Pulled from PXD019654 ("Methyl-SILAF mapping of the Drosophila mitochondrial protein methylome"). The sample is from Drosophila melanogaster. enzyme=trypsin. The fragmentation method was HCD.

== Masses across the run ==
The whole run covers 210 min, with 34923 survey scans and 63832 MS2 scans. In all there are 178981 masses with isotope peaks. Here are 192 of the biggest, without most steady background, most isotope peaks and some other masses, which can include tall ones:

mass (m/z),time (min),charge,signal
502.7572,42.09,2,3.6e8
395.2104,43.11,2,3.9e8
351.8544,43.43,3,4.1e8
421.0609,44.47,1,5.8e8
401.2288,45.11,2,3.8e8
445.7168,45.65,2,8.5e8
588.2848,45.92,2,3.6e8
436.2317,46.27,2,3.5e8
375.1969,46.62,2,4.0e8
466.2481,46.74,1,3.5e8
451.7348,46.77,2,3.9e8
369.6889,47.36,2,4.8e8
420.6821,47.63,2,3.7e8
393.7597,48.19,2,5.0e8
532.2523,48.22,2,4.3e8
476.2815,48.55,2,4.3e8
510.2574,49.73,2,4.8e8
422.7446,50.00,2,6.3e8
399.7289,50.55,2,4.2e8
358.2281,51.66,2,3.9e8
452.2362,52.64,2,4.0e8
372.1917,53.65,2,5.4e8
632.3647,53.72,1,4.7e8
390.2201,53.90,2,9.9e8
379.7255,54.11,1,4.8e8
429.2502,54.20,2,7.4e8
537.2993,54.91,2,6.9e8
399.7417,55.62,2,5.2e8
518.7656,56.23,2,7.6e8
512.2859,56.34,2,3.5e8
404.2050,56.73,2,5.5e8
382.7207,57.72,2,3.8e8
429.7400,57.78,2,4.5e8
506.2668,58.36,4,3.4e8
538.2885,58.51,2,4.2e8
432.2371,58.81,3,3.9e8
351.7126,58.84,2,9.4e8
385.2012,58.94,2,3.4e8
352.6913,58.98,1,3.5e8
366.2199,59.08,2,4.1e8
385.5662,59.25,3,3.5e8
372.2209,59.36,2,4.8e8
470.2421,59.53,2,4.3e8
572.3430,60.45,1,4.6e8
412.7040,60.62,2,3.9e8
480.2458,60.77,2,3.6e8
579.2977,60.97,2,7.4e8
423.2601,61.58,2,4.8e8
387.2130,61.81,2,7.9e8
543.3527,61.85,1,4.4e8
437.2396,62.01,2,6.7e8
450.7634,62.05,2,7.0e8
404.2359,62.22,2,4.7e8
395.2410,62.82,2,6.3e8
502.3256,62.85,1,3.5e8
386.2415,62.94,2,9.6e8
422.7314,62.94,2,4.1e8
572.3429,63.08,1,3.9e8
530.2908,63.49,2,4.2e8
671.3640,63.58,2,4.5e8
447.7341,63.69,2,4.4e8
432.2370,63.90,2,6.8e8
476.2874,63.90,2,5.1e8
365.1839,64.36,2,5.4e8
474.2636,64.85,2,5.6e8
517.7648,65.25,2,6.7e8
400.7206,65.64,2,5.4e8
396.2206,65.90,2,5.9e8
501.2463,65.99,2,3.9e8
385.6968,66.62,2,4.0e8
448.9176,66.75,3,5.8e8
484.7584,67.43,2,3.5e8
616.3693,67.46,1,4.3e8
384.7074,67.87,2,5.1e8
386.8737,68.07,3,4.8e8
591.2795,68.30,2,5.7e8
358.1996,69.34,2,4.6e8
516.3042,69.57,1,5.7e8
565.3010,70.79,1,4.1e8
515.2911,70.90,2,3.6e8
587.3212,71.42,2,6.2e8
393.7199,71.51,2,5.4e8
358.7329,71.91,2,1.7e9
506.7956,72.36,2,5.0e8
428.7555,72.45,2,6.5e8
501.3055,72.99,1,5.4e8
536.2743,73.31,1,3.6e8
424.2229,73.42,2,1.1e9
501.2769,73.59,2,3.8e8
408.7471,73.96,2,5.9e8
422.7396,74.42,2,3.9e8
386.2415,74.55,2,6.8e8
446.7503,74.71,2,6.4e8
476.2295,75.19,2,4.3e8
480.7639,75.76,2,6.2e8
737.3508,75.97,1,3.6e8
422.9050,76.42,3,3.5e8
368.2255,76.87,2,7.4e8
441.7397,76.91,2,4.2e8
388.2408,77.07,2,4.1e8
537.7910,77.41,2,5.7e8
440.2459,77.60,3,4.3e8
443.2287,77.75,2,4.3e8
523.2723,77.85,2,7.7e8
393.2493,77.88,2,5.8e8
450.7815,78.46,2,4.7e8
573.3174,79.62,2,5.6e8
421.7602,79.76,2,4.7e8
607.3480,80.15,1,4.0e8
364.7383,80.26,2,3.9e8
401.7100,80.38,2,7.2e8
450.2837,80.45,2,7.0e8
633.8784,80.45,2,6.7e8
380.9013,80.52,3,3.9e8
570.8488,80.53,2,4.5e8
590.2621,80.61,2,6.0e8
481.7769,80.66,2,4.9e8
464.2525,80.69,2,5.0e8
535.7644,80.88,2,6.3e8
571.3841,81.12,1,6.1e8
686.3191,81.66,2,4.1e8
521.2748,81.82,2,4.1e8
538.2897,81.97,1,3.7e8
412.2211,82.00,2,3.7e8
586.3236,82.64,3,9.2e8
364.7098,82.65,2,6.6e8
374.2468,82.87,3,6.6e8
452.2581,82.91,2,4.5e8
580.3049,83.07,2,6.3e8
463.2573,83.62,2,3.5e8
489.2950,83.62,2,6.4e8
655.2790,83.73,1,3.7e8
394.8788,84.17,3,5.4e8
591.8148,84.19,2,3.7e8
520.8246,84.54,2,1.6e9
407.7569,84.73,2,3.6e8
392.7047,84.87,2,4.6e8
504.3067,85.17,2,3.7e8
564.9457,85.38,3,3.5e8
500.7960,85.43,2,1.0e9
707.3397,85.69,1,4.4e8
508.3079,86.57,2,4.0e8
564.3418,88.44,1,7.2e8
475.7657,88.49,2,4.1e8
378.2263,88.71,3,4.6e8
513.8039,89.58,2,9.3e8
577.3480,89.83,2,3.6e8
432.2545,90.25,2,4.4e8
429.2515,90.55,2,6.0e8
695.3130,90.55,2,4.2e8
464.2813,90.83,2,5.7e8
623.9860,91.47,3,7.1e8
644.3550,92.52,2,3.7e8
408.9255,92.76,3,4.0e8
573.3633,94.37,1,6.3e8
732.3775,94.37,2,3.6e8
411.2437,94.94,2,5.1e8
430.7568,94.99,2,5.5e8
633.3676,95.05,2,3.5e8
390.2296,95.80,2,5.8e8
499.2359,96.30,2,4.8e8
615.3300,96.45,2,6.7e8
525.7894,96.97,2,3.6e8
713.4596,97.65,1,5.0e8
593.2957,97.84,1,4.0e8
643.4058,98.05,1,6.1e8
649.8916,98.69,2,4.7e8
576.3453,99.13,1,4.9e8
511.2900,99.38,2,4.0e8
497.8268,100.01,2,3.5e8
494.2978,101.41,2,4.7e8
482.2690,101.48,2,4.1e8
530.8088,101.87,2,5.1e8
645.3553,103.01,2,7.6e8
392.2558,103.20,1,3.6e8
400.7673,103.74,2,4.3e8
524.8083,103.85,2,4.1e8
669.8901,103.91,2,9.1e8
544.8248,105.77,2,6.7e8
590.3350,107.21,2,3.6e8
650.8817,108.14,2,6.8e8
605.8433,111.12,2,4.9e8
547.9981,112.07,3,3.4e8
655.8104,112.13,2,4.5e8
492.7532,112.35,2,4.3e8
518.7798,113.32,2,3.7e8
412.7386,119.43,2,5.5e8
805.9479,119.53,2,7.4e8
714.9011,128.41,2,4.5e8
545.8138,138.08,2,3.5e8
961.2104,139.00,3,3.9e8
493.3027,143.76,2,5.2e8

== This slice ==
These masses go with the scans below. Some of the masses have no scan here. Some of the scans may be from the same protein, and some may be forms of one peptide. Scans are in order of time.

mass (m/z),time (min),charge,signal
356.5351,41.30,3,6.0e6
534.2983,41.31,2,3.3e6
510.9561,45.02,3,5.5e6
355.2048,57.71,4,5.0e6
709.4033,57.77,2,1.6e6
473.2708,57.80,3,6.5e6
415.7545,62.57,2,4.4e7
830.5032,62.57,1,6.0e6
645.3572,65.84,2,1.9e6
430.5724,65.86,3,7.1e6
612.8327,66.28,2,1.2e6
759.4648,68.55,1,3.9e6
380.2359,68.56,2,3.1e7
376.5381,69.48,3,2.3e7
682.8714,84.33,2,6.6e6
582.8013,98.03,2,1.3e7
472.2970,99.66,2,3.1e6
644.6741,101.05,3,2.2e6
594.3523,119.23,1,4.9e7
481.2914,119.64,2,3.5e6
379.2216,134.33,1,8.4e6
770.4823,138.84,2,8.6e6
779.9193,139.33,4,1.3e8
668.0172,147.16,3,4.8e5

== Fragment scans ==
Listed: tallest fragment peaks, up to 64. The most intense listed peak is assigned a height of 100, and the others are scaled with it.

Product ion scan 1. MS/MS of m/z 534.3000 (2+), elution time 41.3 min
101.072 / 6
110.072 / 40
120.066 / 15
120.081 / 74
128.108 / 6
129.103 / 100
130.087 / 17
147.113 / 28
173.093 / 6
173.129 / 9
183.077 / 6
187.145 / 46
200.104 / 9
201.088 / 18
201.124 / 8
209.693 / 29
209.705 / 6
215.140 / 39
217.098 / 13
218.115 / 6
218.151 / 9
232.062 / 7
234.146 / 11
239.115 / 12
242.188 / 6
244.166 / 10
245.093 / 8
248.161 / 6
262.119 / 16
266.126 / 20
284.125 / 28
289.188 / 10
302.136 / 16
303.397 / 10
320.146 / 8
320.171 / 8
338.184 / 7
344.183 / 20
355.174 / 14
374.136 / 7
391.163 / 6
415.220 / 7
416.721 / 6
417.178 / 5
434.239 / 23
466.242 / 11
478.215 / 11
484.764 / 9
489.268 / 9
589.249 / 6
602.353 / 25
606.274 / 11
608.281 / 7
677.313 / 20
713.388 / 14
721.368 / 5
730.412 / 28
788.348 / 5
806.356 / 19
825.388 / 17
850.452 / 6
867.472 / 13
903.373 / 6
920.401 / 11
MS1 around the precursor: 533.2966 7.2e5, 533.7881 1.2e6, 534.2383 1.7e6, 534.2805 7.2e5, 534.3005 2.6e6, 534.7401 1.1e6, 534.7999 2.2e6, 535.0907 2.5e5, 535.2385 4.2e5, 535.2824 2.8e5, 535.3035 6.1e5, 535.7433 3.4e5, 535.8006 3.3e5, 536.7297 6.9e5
Peak annotations: 147.113: y1 | 218.151: y2 | 289.188: y3 | 489.268: y5 | 602.353: y6 | 730.412: y7 | 867.472: y8 | 434.239: y8++ | 484.764: y9++ | 201.124: b2 | 338.184: b3 | 466.242: b4 | 850.452: b8 | 129.103: y1-H2O | 130.087: y1-NH3 | 713.388: y7-NH3 | 320.171: b3-H2O | 416.721: b8-H2O++ | 173.129: a2 | 101.072: immonium Q | 110.072: immonium H
Candidate: VTHQIAEAAK - 0.99

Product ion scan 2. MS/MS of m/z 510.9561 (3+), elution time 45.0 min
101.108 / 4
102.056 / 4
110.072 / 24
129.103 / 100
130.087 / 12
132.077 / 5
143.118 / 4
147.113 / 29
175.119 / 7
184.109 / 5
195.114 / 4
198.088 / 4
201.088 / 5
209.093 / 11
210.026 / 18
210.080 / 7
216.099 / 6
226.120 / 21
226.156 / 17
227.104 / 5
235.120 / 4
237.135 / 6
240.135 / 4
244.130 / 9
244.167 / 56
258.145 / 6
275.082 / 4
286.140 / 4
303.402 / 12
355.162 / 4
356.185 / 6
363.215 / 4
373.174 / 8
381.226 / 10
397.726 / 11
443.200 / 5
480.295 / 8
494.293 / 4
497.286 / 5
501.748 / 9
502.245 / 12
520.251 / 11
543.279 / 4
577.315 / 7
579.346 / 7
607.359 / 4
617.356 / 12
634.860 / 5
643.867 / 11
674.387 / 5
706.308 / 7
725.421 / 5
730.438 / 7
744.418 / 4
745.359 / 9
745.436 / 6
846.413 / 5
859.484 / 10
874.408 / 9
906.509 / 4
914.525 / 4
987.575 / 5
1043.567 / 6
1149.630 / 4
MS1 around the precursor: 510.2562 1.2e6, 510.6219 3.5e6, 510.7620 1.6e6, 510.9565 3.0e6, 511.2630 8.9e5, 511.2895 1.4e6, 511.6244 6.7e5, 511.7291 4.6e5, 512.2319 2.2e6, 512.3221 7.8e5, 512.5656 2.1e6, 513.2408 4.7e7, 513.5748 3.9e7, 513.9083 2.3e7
Peak annotations: 147.113: y1 | 617.356: y5 | 730.438: y6 | 480.295: y8++ | 216.099: b2 | 129.103: y1-H2O | 130.087: y1-NH3 | 258.145: y2-H2O | 198.088: b2-H2O | 101.108: immonium K | 102.056: immonium E
Candidate: SQNLEKTLQ(deam)VIEK - 0.75

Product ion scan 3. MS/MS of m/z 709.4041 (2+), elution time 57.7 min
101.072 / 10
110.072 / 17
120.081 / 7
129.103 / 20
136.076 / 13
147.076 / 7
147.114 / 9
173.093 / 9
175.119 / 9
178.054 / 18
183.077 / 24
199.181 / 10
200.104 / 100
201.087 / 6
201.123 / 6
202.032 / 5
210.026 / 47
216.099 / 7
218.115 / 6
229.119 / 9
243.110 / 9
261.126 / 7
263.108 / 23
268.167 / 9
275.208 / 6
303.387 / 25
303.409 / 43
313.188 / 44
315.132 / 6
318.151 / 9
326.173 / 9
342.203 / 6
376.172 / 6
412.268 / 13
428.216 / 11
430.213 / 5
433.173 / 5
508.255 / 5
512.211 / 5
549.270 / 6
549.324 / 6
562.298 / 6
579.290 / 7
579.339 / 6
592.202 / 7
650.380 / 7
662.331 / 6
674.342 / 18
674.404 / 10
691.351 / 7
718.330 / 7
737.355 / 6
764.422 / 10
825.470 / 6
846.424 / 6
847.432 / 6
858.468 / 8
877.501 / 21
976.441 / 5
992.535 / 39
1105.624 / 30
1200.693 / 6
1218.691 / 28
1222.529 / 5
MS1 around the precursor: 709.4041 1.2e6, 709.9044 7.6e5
Peak annotations: 147.114: y1 | 275.208: y2 | 412.268: y3 | 549.324: y4 | 650.380: y5 | 764.422: y6 | 877.501: y7 | 992.535: y8 | 1105.624: y9 | 1218.691: y10 | 200.104: b2 | 313.188: b3 | 129.103: y1-H2O | 1200.693: y10-H2O | 183.077: b2-NH3 | 201.123: int. ID-CO | 216.099: int. NT | 229.119: int. ID | 342.203: int. LID | 376.172: int. THH | 101.072: immonium Q | 110.072: immonium H
Candidate: AQLIDLNTHHKK - 0.99

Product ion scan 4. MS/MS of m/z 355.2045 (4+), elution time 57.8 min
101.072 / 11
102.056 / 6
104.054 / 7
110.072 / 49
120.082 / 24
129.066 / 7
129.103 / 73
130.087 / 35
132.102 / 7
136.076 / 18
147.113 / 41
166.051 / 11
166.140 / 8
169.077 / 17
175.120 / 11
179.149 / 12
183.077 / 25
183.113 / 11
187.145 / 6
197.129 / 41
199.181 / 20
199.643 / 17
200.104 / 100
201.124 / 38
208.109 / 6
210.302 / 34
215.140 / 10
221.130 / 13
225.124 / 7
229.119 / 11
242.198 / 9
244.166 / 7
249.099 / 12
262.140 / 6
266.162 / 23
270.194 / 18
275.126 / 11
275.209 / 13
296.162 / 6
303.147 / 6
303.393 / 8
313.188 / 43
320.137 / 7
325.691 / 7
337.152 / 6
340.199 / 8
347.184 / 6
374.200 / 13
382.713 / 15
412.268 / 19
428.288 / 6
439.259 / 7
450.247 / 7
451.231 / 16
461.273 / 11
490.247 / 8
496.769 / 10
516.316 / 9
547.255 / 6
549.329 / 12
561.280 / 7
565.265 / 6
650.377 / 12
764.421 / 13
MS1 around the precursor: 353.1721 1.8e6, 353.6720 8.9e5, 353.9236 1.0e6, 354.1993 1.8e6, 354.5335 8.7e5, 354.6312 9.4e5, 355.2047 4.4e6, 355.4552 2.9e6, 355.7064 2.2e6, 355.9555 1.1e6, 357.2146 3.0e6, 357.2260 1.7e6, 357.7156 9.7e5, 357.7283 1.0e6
Same neutral mass as scan 3, at another charge and at about the same time. The peaks in common include scan 3's b2, b3, y1, y2, y3, y4, y5 and y6.
Peak annotations: 147.113: y1 | 275.209: y2 | 412.268: y3 | 549.329: y4 | 650.377: y5 | 325.691: y5++ | 764.421: y6 | 382.713: y6++ | 439.259: y7++ | 496.769: y8++ | 200.104: b2 | 313.188: b3 | 129.103: y1-H2O | 130.087: y1-NH3 | 374.200: y6-NH3++ | 183.077: b2-NH3 | 296.162: b3-NH3 | 201.124: int. ID-CO | 229.119: int. ID | 266.162: int. HK | 275.126: int. HH | 101.072: immonium Q | 110.072: immonium H
Candidate: AQLIDLNTHHKK - 0.99

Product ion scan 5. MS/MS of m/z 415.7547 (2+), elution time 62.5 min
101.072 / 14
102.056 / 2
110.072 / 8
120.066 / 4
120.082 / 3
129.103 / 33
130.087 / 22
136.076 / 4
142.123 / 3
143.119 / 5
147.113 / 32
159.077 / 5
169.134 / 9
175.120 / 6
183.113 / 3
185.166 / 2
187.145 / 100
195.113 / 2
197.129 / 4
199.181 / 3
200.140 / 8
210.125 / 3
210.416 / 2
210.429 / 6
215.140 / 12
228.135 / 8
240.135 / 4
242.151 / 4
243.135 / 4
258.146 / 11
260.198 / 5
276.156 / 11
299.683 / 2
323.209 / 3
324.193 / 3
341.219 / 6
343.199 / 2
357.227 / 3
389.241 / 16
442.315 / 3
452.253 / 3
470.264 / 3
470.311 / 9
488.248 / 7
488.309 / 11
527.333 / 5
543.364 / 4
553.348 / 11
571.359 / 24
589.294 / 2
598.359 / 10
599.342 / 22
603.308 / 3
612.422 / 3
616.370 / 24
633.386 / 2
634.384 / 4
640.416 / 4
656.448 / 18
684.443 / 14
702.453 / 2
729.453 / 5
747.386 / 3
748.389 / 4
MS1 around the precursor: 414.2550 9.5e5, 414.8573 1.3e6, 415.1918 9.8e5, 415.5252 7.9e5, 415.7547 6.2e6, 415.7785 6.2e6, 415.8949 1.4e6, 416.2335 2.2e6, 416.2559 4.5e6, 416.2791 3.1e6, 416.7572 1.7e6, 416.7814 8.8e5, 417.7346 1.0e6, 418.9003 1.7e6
Peak annotations: 147.113: y1 | 276.156: y2 | 389.241: y3 | 488.309: y4 | 616.370: y5 | 729.453: y6 | 215.140: b2 | 343.199: b3 | 129.103: y1-H2O | 130.087: y1-NH3 | 258.146: y2-H2O | 598.359: y5-H2O | 599.342: y5-NH3 | 299.683: y5-H2O++ | 197.129: b2-H2O | 187.145: a2 | 200.140: int. QV-CO | 228.135: int. QV | 242.151: int. LQ | 243.135: int. IE | 341.219: int. LQV | 470.264: int. QVIE | 101.072: immonium Q | 102.056: immonium E
Candidate: TLQVIEK - 0.99
Probably mixed in: RVTITLK/2 at m/z 415.78, with 260.198: y2 | 357.227: b3 | 470.311: b4 | 571.359: b5 | 684.443: b6

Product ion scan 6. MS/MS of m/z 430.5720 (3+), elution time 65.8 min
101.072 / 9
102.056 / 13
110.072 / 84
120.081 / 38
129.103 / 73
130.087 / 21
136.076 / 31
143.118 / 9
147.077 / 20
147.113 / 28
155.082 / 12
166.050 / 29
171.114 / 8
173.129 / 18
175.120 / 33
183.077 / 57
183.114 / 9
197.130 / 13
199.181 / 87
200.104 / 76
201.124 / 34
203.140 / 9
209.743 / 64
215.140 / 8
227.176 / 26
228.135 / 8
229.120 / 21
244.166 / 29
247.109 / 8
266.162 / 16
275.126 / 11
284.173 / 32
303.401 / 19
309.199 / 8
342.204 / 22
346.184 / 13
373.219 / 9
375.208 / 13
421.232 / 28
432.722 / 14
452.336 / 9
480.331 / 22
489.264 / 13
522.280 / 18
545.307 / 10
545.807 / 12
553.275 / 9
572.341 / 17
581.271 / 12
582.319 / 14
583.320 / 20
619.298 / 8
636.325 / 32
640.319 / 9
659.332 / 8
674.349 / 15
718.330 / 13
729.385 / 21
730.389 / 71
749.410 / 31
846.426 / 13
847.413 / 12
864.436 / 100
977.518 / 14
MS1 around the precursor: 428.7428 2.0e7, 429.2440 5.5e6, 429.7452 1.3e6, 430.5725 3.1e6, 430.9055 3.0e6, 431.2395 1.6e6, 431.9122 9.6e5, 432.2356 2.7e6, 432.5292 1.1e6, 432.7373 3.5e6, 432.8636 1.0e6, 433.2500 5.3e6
Compared with scan 4, this peptide measures about 128.09 Da lighter. Shared peaks include scan 4's b2 and y1. Moved by the same mass, divided by the ion's charge: that scan's y3 to 284.173 (y2 here), y4 to 421.232 (y3 here), y5 to 522.280 (y4 here), y6 to 636.325 (y5 here), y7++ to 375.208 (y6++ here).
Peak annotations: 147.113: y1 | 284.173: y2 | 421.232: y3 | 522.280: y4 | 636.325: y5 | 749.410: y6 | 375.208: y6++ | 864.436: y7 | 432.722: y7++ | 977.518: y8 | 489.264: y8++ | 545.807: y9++ | 200.104: b2 | 129.103: y1-H2O | 130.087: y1-NH3 | 266.162: y2-H2O | 619.298: y5-NH3 | 846.426: y7-H2O | 847.413: y7-NH3 | 183.077: b2-NH3 | 342.204: int. LID | 101.072: immonium Q | 110.072: immonium H
Candidate: AQLIDLNTHHK - 0.99

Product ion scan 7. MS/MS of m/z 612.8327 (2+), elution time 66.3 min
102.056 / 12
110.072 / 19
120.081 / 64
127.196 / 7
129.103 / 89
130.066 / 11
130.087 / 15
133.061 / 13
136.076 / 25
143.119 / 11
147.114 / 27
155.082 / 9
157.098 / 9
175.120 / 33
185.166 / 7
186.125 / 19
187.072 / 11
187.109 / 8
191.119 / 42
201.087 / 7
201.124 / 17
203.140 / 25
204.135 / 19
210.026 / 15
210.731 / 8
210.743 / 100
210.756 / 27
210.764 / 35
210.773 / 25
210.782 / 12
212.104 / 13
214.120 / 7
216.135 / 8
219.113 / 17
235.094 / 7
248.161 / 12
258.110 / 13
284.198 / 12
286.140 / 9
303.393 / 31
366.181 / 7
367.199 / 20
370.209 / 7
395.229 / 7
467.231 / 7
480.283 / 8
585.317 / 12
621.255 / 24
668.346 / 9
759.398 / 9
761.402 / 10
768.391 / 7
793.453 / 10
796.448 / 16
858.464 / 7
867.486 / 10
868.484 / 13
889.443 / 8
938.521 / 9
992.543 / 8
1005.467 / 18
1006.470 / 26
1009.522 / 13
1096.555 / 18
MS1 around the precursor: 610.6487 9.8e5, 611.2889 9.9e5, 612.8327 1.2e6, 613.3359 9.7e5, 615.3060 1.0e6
Peak annotations: 147.114: y1 | 204.135: y2 | 367.199: y3 | 480.283: y4 | 793.453: y7 | 1009.522: y9 | 1096.555: y10 | 216.135: b2 | 858.464: b8 | 129.103: y1-H2O | 130.087: y1-NH3 | 186.125: y2-H2O | 187.109: y2-NH3 | 286.140: b3-NH3 | 102.056: immonium E | 136.076: immonium Y
Candidate: KSSEALEIYGK - 0.99

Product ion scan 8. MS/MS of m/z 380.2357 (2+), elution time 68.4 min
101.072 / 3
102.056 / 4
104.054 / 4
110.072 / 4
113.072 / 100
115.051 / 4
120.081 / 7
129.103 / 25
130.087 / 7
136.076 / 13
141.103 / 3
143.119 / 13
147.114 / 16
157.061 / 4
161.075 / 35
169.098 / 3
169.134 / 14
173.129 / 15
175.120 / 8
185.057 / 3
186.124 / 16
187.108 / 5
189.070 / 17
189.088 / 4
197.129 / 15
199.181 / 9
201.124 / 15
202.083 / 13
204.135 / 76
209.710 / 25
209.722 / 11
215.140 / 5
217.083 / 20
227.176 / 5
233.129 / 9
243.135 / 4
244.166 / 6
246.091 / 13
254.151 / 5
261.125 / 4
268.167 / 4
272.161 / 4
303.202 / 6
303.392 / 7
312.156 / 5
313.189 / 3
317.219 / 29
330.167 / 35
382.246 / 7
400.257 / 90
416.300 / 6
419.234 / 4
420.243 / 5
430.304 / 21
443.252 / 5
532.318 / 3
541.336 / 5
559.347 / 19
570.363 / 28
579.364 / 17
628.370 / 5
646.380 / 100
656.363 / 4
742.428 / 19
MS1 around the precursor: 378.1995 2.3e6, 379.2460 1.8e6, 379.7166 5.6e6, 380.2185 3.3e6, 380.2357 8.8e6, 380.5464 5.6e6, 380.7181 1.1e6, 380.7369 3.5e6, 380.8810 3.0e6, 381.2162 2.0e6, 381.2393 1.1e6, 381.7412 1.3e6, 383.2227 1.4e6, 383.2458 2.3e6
Peak annotations: 147.114: y1 | 204.135: y2 | 317.219: y3 | 430.304: y4 | 559.347: y5 | 646.380: y6 | 201.124: b2 | 330.167: b3 | 443.252: b4 | 129.103: y1-H2O | 130.087: y1-NH3 | 186.124: y2-H2O | 187.108: y2-NH3 | 541.336: y5-H2O | 628.370: y6-H2O | 312.156: b3-H2O | 173.129: a2 | 102.056: immonium E
Candidate: ISELLGK - 0.95

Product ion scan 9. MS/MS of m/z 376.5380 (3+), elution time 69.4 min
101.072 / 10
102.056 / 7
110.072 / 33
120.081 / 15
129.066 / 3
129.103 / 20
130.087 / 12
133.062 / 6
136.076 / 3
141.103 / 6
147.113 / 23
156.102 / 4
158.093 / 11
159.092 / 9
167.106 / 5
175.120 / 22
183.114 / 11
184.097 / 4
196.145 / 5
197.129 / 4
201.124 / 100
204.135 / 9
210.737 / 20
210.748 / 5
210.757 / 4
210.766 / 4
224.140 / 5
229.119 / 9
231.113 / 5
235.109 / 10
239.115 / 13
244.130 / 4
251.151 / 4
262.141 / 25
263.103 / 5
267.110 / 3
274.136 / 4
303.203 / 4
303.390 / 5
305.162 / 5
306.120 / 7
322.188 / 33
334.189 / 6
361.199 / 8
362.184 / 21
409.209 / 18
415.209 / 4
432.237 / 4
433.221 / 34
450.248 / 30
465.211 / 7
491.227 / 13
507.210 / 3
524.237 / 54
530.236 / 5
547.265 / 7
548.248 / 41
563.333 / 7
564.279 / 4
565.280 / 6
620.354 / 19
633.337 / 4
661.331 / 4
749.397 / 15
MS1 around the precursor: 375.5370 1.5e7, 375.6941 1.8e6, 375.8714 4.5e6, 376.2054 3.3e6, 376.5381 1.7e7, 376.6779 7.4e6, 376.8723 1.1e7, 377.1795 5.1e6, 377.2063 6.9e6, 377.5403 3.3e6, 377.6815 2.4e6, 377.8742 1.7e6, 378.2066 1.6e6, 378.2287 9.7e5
Peak annotations: 175.120: y1 | 322.188: y2 | 450.248: y3 | 563.333: y4 | 620.354: y5 | 749.397: y6 | 565.280: b5 | 158.093: y1-NH3 | 305.162: y2-NH3 | 432.237: y3-H2O | 433.221: y3-NH3 | 224.140: b2-H2O | 361.199: b3-H2O | 362.184: b3-NH3 | 491.227: b4-NH3 | 547.265: b5-H2O | 548.248: b5-NH3 | 274.136: b5-H2O++ | 661.331: b6-NH3 | 101.072: a1 | 239.115: int. HE-CO | 251.151: int. IH | 267.110: int. HE | 102.056: immonium E | 110.072: immonium H | 120.081: immonium F
Candidate: QIHEGLQFR - 0.99

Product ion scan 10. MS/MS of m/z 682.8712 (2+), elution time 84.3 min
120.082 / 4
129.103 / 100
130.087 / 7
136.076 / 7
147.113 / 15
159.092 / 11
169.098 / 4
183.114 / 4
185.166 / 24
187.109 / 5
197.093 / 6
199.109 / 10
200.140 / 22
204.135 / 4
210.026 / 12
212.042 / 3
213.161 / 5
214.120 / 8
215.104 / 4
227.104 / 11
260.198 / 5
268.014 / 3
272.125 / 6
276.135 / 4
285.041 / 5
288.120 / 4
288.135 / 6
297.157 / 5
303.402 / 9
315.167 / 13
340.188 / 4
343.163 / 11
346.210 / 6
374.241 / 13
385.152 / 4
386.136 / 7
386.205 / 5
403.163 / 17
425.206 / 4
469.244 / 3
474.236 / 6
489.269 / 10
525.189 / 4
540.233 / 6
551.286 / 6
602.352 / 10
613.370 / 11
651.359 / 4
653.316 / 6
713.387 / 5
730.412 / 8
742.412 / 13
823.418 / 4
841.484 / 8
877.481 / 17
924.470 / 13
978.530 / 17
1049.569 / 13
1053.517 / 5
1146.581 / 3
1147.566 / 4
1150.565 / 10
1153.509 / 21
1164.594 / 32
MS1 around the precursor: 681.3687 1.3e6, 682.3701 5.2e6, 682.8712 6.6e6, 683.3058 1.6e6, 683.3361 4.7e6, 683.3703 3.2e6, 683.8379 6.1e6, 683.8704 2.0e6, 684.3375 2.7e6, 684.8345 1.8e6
Peak annotations: 147.113: y1 | 260.198: y2 | 374.241: y3 | 489.269: y4 | 602.352: y5 | 730.412: y6 | 877.481: y7 | 978.530: y8 | 1049.569: y9 | 1164.594: y10 | 200.140: b2 | 315.167: b3 | 386.205: b4 | 129.103: y1-H2O | 130.087: y1-NH3 | 713.387: y6-NH3 | 1146.581: y10-H2O | 1147.566: y10-NH3 | 183.114: b2-NH3 | 297.157: b3-H2O | 469.244: b5-H2O | 288.120: int. DAT | 343.163: int. LDN | 120.082: immonium F
Candidate: AKDATFQLDNLK as its M+1 isotope - 0.99

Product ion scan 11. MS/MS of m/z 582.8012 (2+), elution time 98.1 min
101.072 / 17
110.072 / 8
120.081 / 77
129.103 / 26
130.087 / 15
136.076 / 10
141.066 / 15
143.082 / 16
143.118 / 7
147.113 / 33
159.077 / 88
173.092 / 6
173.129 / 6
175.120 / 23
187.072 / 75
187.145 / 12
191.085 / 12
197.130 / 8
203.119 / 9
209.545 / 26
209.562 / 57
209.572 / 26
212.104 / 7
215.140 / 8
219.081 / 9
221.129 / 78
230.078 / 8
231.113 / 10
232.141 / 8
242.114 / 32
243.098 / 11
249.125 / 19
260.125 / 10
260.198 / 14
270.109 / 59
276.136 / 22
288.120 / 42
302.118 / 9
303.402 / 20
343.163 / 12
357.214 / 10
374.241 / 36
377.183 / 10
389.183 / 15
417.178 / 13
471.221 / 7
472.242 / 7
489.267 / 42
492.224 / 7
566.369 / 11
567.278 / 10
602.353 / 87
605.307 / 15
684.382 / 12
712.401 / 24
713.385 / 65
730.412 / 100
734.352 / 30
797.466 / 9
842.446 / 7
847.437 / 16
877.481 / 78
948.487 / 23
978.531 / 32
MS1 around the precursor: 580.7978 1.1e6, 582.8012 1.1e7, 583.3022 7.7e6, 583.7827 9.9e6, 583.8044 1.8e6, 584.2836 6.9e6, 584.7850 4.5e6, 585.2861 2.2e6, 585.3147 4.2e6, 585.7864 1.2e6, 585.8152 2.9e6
Peak annotations: 147.113: y1 | 260.198: y2 | 374.241: y3 | 489.267: y4 | 602.353: y5 | 730.412: y6 | 877.481: y7 | 978.531: y8 | 187.072: b2 | 288.120: b3 | 129.103: y1-H2O | 130.087: y1-NH3 | 357.214: y3-NH3 | 472.242: y4-NH3 | 712.401: y6-H2O | 713.385: y6-NH3 | 270.109: b3-H2O | 417.178: b4-H2O | 159.077: a2 | 260.125: a3 | 173.092: int. AT | 221.129: int. TF-CO | 230.078: int. DN | 231.113: int. TF-H2O | 249.125: int. TF | 276.136: int. FQ | 343.163: int. LDN | 377.183: int. TFQ | 471.221: int. QLDN | 101.072: immonium Q | 120.081: immonium F
Candidate: DATFQLDNLK - 0.99
Probably mixed in: SMTIEIMEGR/2 at m/z 583.78, with 175.120: y1 | 219.081: b2 | 232.141: y2 | 492.224: y4 | 605.307: y5 | 734.352: y6 | 847.437: y7 | 948.487: y8

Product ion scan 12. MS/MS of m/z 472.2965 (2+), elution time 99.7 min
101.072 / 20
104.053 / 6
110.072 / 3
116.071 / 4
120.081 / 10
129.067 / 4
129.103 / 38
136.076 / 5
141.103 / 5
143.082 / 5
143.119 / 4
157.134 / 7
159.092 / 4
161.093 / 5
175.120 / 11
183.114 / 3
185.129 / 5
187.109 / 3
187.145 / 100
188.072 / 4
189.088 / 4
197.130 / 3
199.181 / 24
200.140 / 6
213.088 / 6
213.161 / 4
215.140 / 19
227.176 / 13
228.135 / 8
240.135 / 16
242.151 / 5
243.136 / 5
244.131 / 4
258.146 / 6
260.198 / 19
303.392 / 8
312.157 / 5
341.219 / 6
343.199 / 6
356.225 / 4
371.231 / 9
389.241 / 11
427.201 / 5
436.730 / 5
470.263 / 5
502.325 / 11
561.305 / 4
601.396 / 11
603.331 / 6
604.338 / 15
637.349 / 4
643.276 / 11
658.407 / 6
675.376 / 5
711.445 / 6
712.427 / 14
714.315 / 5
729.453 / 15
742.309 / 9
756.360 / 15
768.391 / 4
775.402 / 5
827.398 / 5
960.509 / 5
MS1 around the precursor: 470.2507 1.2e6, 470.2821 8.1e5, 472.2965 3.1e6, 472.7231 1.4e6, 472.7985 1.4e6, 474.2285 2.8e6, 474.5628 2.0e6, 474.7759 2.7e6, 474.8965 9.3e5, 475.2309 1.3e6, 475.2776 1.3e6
Compared with scan 5, the neutral mass is about 113.08 Da heavier. Shared peaks include that scan's b2 and b3. Moved by the same mass: that scan's y1 to 260.198 (y2 here), y2 to 389.241 (y3 here), y3 to 502.325 (y4 here), y4 to 601.396 (y5 here), y5 to 729.453 (y6 here).
Peak annotations: 260.198: y2 | 389.241: y3 | 502.325: y4 | 601.396: y5 | 729.453: y6 | 215.140: b2 | 343.199: b3 | 371.231: y3-H2O | 711.445: y6-H2O | 712.427: y6-NH3 | 356.225: y6-H2O++ | 197.130: b2-H2O | 187.145: a2 | 341.219: int. LQV | 470.263: int. QVIE | 101.072: immonium Q
Candidate: TLQVIEKL - 0.99

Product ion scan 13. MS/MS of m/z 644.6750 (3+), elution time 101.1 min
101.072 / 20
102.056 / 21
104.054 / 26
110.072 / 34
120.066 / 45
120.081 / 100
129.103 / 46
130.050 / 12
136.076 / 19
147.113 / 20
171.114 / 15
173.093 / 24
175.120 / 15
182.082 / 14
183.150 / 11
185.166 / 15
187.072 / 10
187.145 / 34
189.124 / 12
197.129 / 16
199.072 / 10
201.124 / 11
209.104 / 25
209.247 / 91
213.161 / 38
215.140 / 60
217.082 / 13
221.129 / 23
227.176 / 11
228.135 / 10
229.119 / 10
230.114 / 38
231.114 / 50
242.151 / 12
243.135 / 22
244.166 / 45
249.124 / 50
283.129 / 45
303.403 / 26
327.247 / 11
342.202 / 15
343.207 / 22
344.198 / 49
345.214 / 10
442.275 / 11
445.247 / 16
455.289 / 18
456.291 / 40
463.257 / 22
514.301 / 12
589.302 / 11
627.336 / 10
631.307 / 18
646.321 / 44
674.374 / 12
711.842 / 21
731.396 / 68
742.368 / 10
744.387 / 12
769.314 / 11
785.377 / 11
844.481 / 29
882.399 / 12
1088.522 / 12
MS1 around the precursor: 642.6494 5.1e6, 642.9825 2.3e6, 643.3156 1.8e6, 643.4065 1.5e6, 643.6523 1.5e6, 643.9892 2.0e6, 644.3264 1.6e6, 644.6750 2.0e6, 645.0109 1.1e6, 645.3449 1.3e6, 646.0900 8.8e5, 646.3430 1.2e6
Peak annotations: 147.113: y1 | 244.166: y2 | 345.214: y3 | 674.374: y6 | 731.396: y7 | 844.481: y8 | 631.307: b6 | 744.387: b7 | 1088.522: b10 | 129.103: y1-H2O | 101.072: immonium Q | 102.056: immonium E
Candidate: SDKATQLSEQLGSELTPK - 0.90

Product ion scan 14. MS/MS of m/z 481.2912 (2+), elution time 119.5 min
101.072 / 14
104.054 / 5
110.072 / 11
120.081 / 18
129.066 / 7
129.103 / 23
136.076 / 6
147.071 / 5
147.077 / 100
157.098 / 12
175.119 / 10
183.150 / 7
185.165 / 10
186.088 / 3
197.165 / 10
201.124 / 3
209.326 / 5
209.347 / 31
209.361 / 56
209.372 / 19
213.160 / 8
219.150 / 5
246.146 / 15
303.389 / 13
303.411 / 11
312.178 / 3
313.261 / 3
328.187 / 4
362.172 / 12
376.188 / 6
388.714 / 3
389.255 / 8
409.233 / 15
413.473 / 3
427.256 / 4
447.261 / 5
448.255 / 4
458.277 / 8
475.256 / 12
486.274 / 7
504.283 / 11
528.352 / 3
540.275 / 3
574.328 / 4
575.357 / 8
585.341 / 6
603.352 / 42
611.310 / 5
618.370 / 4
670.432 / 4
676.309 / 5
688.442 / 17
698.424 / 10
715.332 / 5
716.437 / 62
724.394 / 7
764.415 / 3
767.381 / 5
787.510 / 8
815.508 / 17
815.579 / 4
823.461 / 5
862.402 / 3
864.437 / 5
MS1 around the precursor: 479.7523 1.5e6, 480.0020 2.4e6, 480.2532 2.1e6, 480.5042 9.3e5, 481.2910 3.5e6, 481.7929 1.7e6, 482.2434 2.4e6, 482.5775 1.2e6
Peak annotations: 147.077: y2 | 246.146: y3 | 389.255: b3 | 504.283: b4 | 603.352: b5 | 716.437: b6 | 815.508: b7 | 129.066: y2-H2O | 486.274: b4-H2O | 585.341: b5-H2O | 698.424: b6-H2O | 575.357: a5 | 688.442: a6 | 787.510: a7 | 328.187: int. DVL | 362.172: int. FDV | 376.188: int. LFD | 427.256: int. DVLV | 475.256: int. LFDV | 120.081: immonium F
Candidate: KLFDVLVGA - 0.99

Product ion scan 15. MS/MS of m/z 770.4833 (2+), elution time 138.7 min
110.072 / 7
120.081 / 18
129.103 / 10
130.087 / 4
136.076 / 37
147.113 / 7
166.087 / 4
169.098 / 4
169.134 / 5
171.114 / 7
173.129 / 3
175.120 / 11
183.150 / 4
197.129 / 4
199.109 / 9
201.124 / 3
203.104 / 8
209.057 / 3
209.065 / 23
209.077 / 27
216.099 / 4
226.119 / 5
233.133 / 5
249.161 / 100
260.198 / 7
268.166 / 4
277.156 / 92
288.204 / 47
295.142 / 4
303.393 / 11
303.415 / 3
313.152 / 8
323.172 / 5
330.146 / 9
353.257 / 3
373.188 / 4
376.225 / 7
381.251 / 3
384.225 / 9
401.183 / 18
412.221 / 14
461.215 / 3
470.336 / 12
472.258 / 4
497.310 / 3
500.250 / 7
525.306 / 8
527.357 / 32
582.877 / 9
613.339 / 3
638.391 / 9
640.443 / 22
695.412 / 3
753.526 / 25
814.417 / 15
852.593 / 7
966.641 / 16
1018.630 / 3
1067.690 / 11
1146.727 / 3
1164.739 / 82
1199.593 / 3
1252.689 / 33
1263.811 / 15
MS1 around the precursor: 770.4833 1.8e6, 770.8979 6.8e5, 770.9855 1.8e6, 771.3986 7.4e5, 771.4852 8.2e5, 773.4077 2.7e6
Peak annotations: 147.113: y1 | 260.198: y2 | 470.336: y4 | 527.357: y5 | 640.443: y6 | 753.526: y7 | 852.593: y8 | 966.641: y9 | 1067.690: y10 | 1164.739: y11 | 582.877: y11++ | 1263.811: y12 | 277.156: b2 | 376.225: b3 | 129.103: y1-H2O | 130.087: y1-NH3 | 1146.727: y11-H2O | 249.161: a2 | 169.134: int. VP-CO | 171.114: int. LG | 197.129: int. VP | 199.109: int. PT | 216.099: int. TN | 268.166: int. LGP | 295.142: int. PTN-H2O | 313.152: int. PTN | 381.251: int. LLGP | 412.221: int. VPTN | 525.306: int. PTNVL | 638.391: int. PTNVLL | 136.076: immonium Y
Candidate: YIVPTNVLLGPLIK - 0.99

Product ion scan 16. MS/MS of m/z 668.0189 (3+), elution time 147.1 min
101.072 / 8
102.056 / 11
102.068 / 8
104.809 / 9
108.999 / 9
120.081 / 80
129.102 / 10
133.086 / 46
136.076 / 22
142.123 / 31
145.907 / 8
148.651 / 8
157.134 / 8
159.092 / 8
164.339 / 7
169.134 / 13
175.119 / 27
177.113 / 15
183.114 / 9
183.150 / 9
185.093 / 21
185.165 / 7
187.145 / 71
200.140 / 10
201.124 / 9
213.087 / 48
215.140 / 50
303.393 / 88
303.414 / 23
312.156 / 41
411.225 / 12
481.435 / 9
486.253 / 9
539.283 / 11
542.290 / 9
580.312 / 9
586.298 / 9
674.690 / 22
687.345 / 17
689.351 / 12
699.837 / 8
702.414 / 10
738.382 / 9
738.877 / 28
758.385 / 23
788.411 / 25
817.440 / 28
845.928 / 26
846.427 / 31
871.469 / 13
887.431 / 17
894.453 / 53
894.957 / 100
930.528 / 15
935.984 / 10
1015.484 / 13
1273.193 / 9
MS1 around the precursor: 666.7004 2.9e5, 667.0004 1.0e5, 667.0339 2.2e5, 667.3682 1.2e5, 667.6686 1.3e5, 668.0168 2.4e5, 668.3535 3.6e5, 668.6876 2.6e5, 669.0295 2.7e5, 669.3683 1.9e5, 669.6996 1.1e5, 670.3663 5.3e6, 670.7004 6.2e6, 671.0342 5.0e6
Peak annotations: no assignments
Candidate: no reliable match

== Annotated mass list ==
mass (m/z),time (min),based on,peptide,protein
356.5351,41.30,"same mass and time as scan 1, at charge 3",VTHQIAEAAK,bsf
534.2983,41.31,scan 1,VTHQIAEAAK,bsf
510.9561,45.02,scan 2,SQNLEKTLQ(deam)VIEK (uncertain),"bsf, if the peptide is right"
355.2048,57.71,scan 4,AQLIDLNTHHKK,bsf
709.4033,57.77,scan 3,AQLIDLNTHHKK,bsf
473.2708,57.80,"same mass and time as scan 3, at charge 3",AQLIDLNTHHKK,bsf
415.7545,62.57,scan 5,TLQVIEK,bsf
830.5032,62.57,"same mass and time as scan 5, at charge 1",TLQVIEK,bsf
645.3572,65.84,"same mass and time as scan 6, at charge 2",AQLIDLNTHHK,bsf
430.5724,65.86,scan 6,AQLIDLNTHHK,bsf
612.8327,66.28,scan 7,KSSEALEIYGK,bsf
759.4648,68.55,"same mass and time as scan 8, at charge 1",ISELLGK,bsf
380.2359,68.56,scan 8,ISELLGK,bsf
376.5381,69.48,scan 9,QIHEGLQFR,bsf
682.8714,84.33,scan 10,AKDATFQLDNLK as its M+1 isotope,bsf
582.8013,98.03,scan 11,DATFQLDNLK,bsf
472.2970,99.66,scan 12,TLQVIEKL,bsf
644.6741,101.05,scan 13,SDKATQLSEQLGSELTPK,bsf
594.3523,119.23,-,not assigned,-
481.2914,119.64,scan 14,KLFDVLVGA,bsf
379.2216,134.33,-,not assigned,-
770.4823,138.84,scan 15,YIVPTNVLLGPLIK,bsf
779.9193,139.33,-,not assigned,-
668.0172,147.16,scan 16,not assigned,-

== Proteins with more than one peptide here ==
- Scans 1, 3, 4, 5, 6, 7, 8, 9, 10, 11, 12, 13, 14 and 15: 13 peptides of Leucine-rich PPR motif-containing protein, mitochondrial (bsf, Q9VJ86). These scans cover residues 494-503, 540-548, 609-633, 694-701, 714-735, 738-749, 810-818 and 820-833 of its 1412 residues. Scan 2 may belong here too.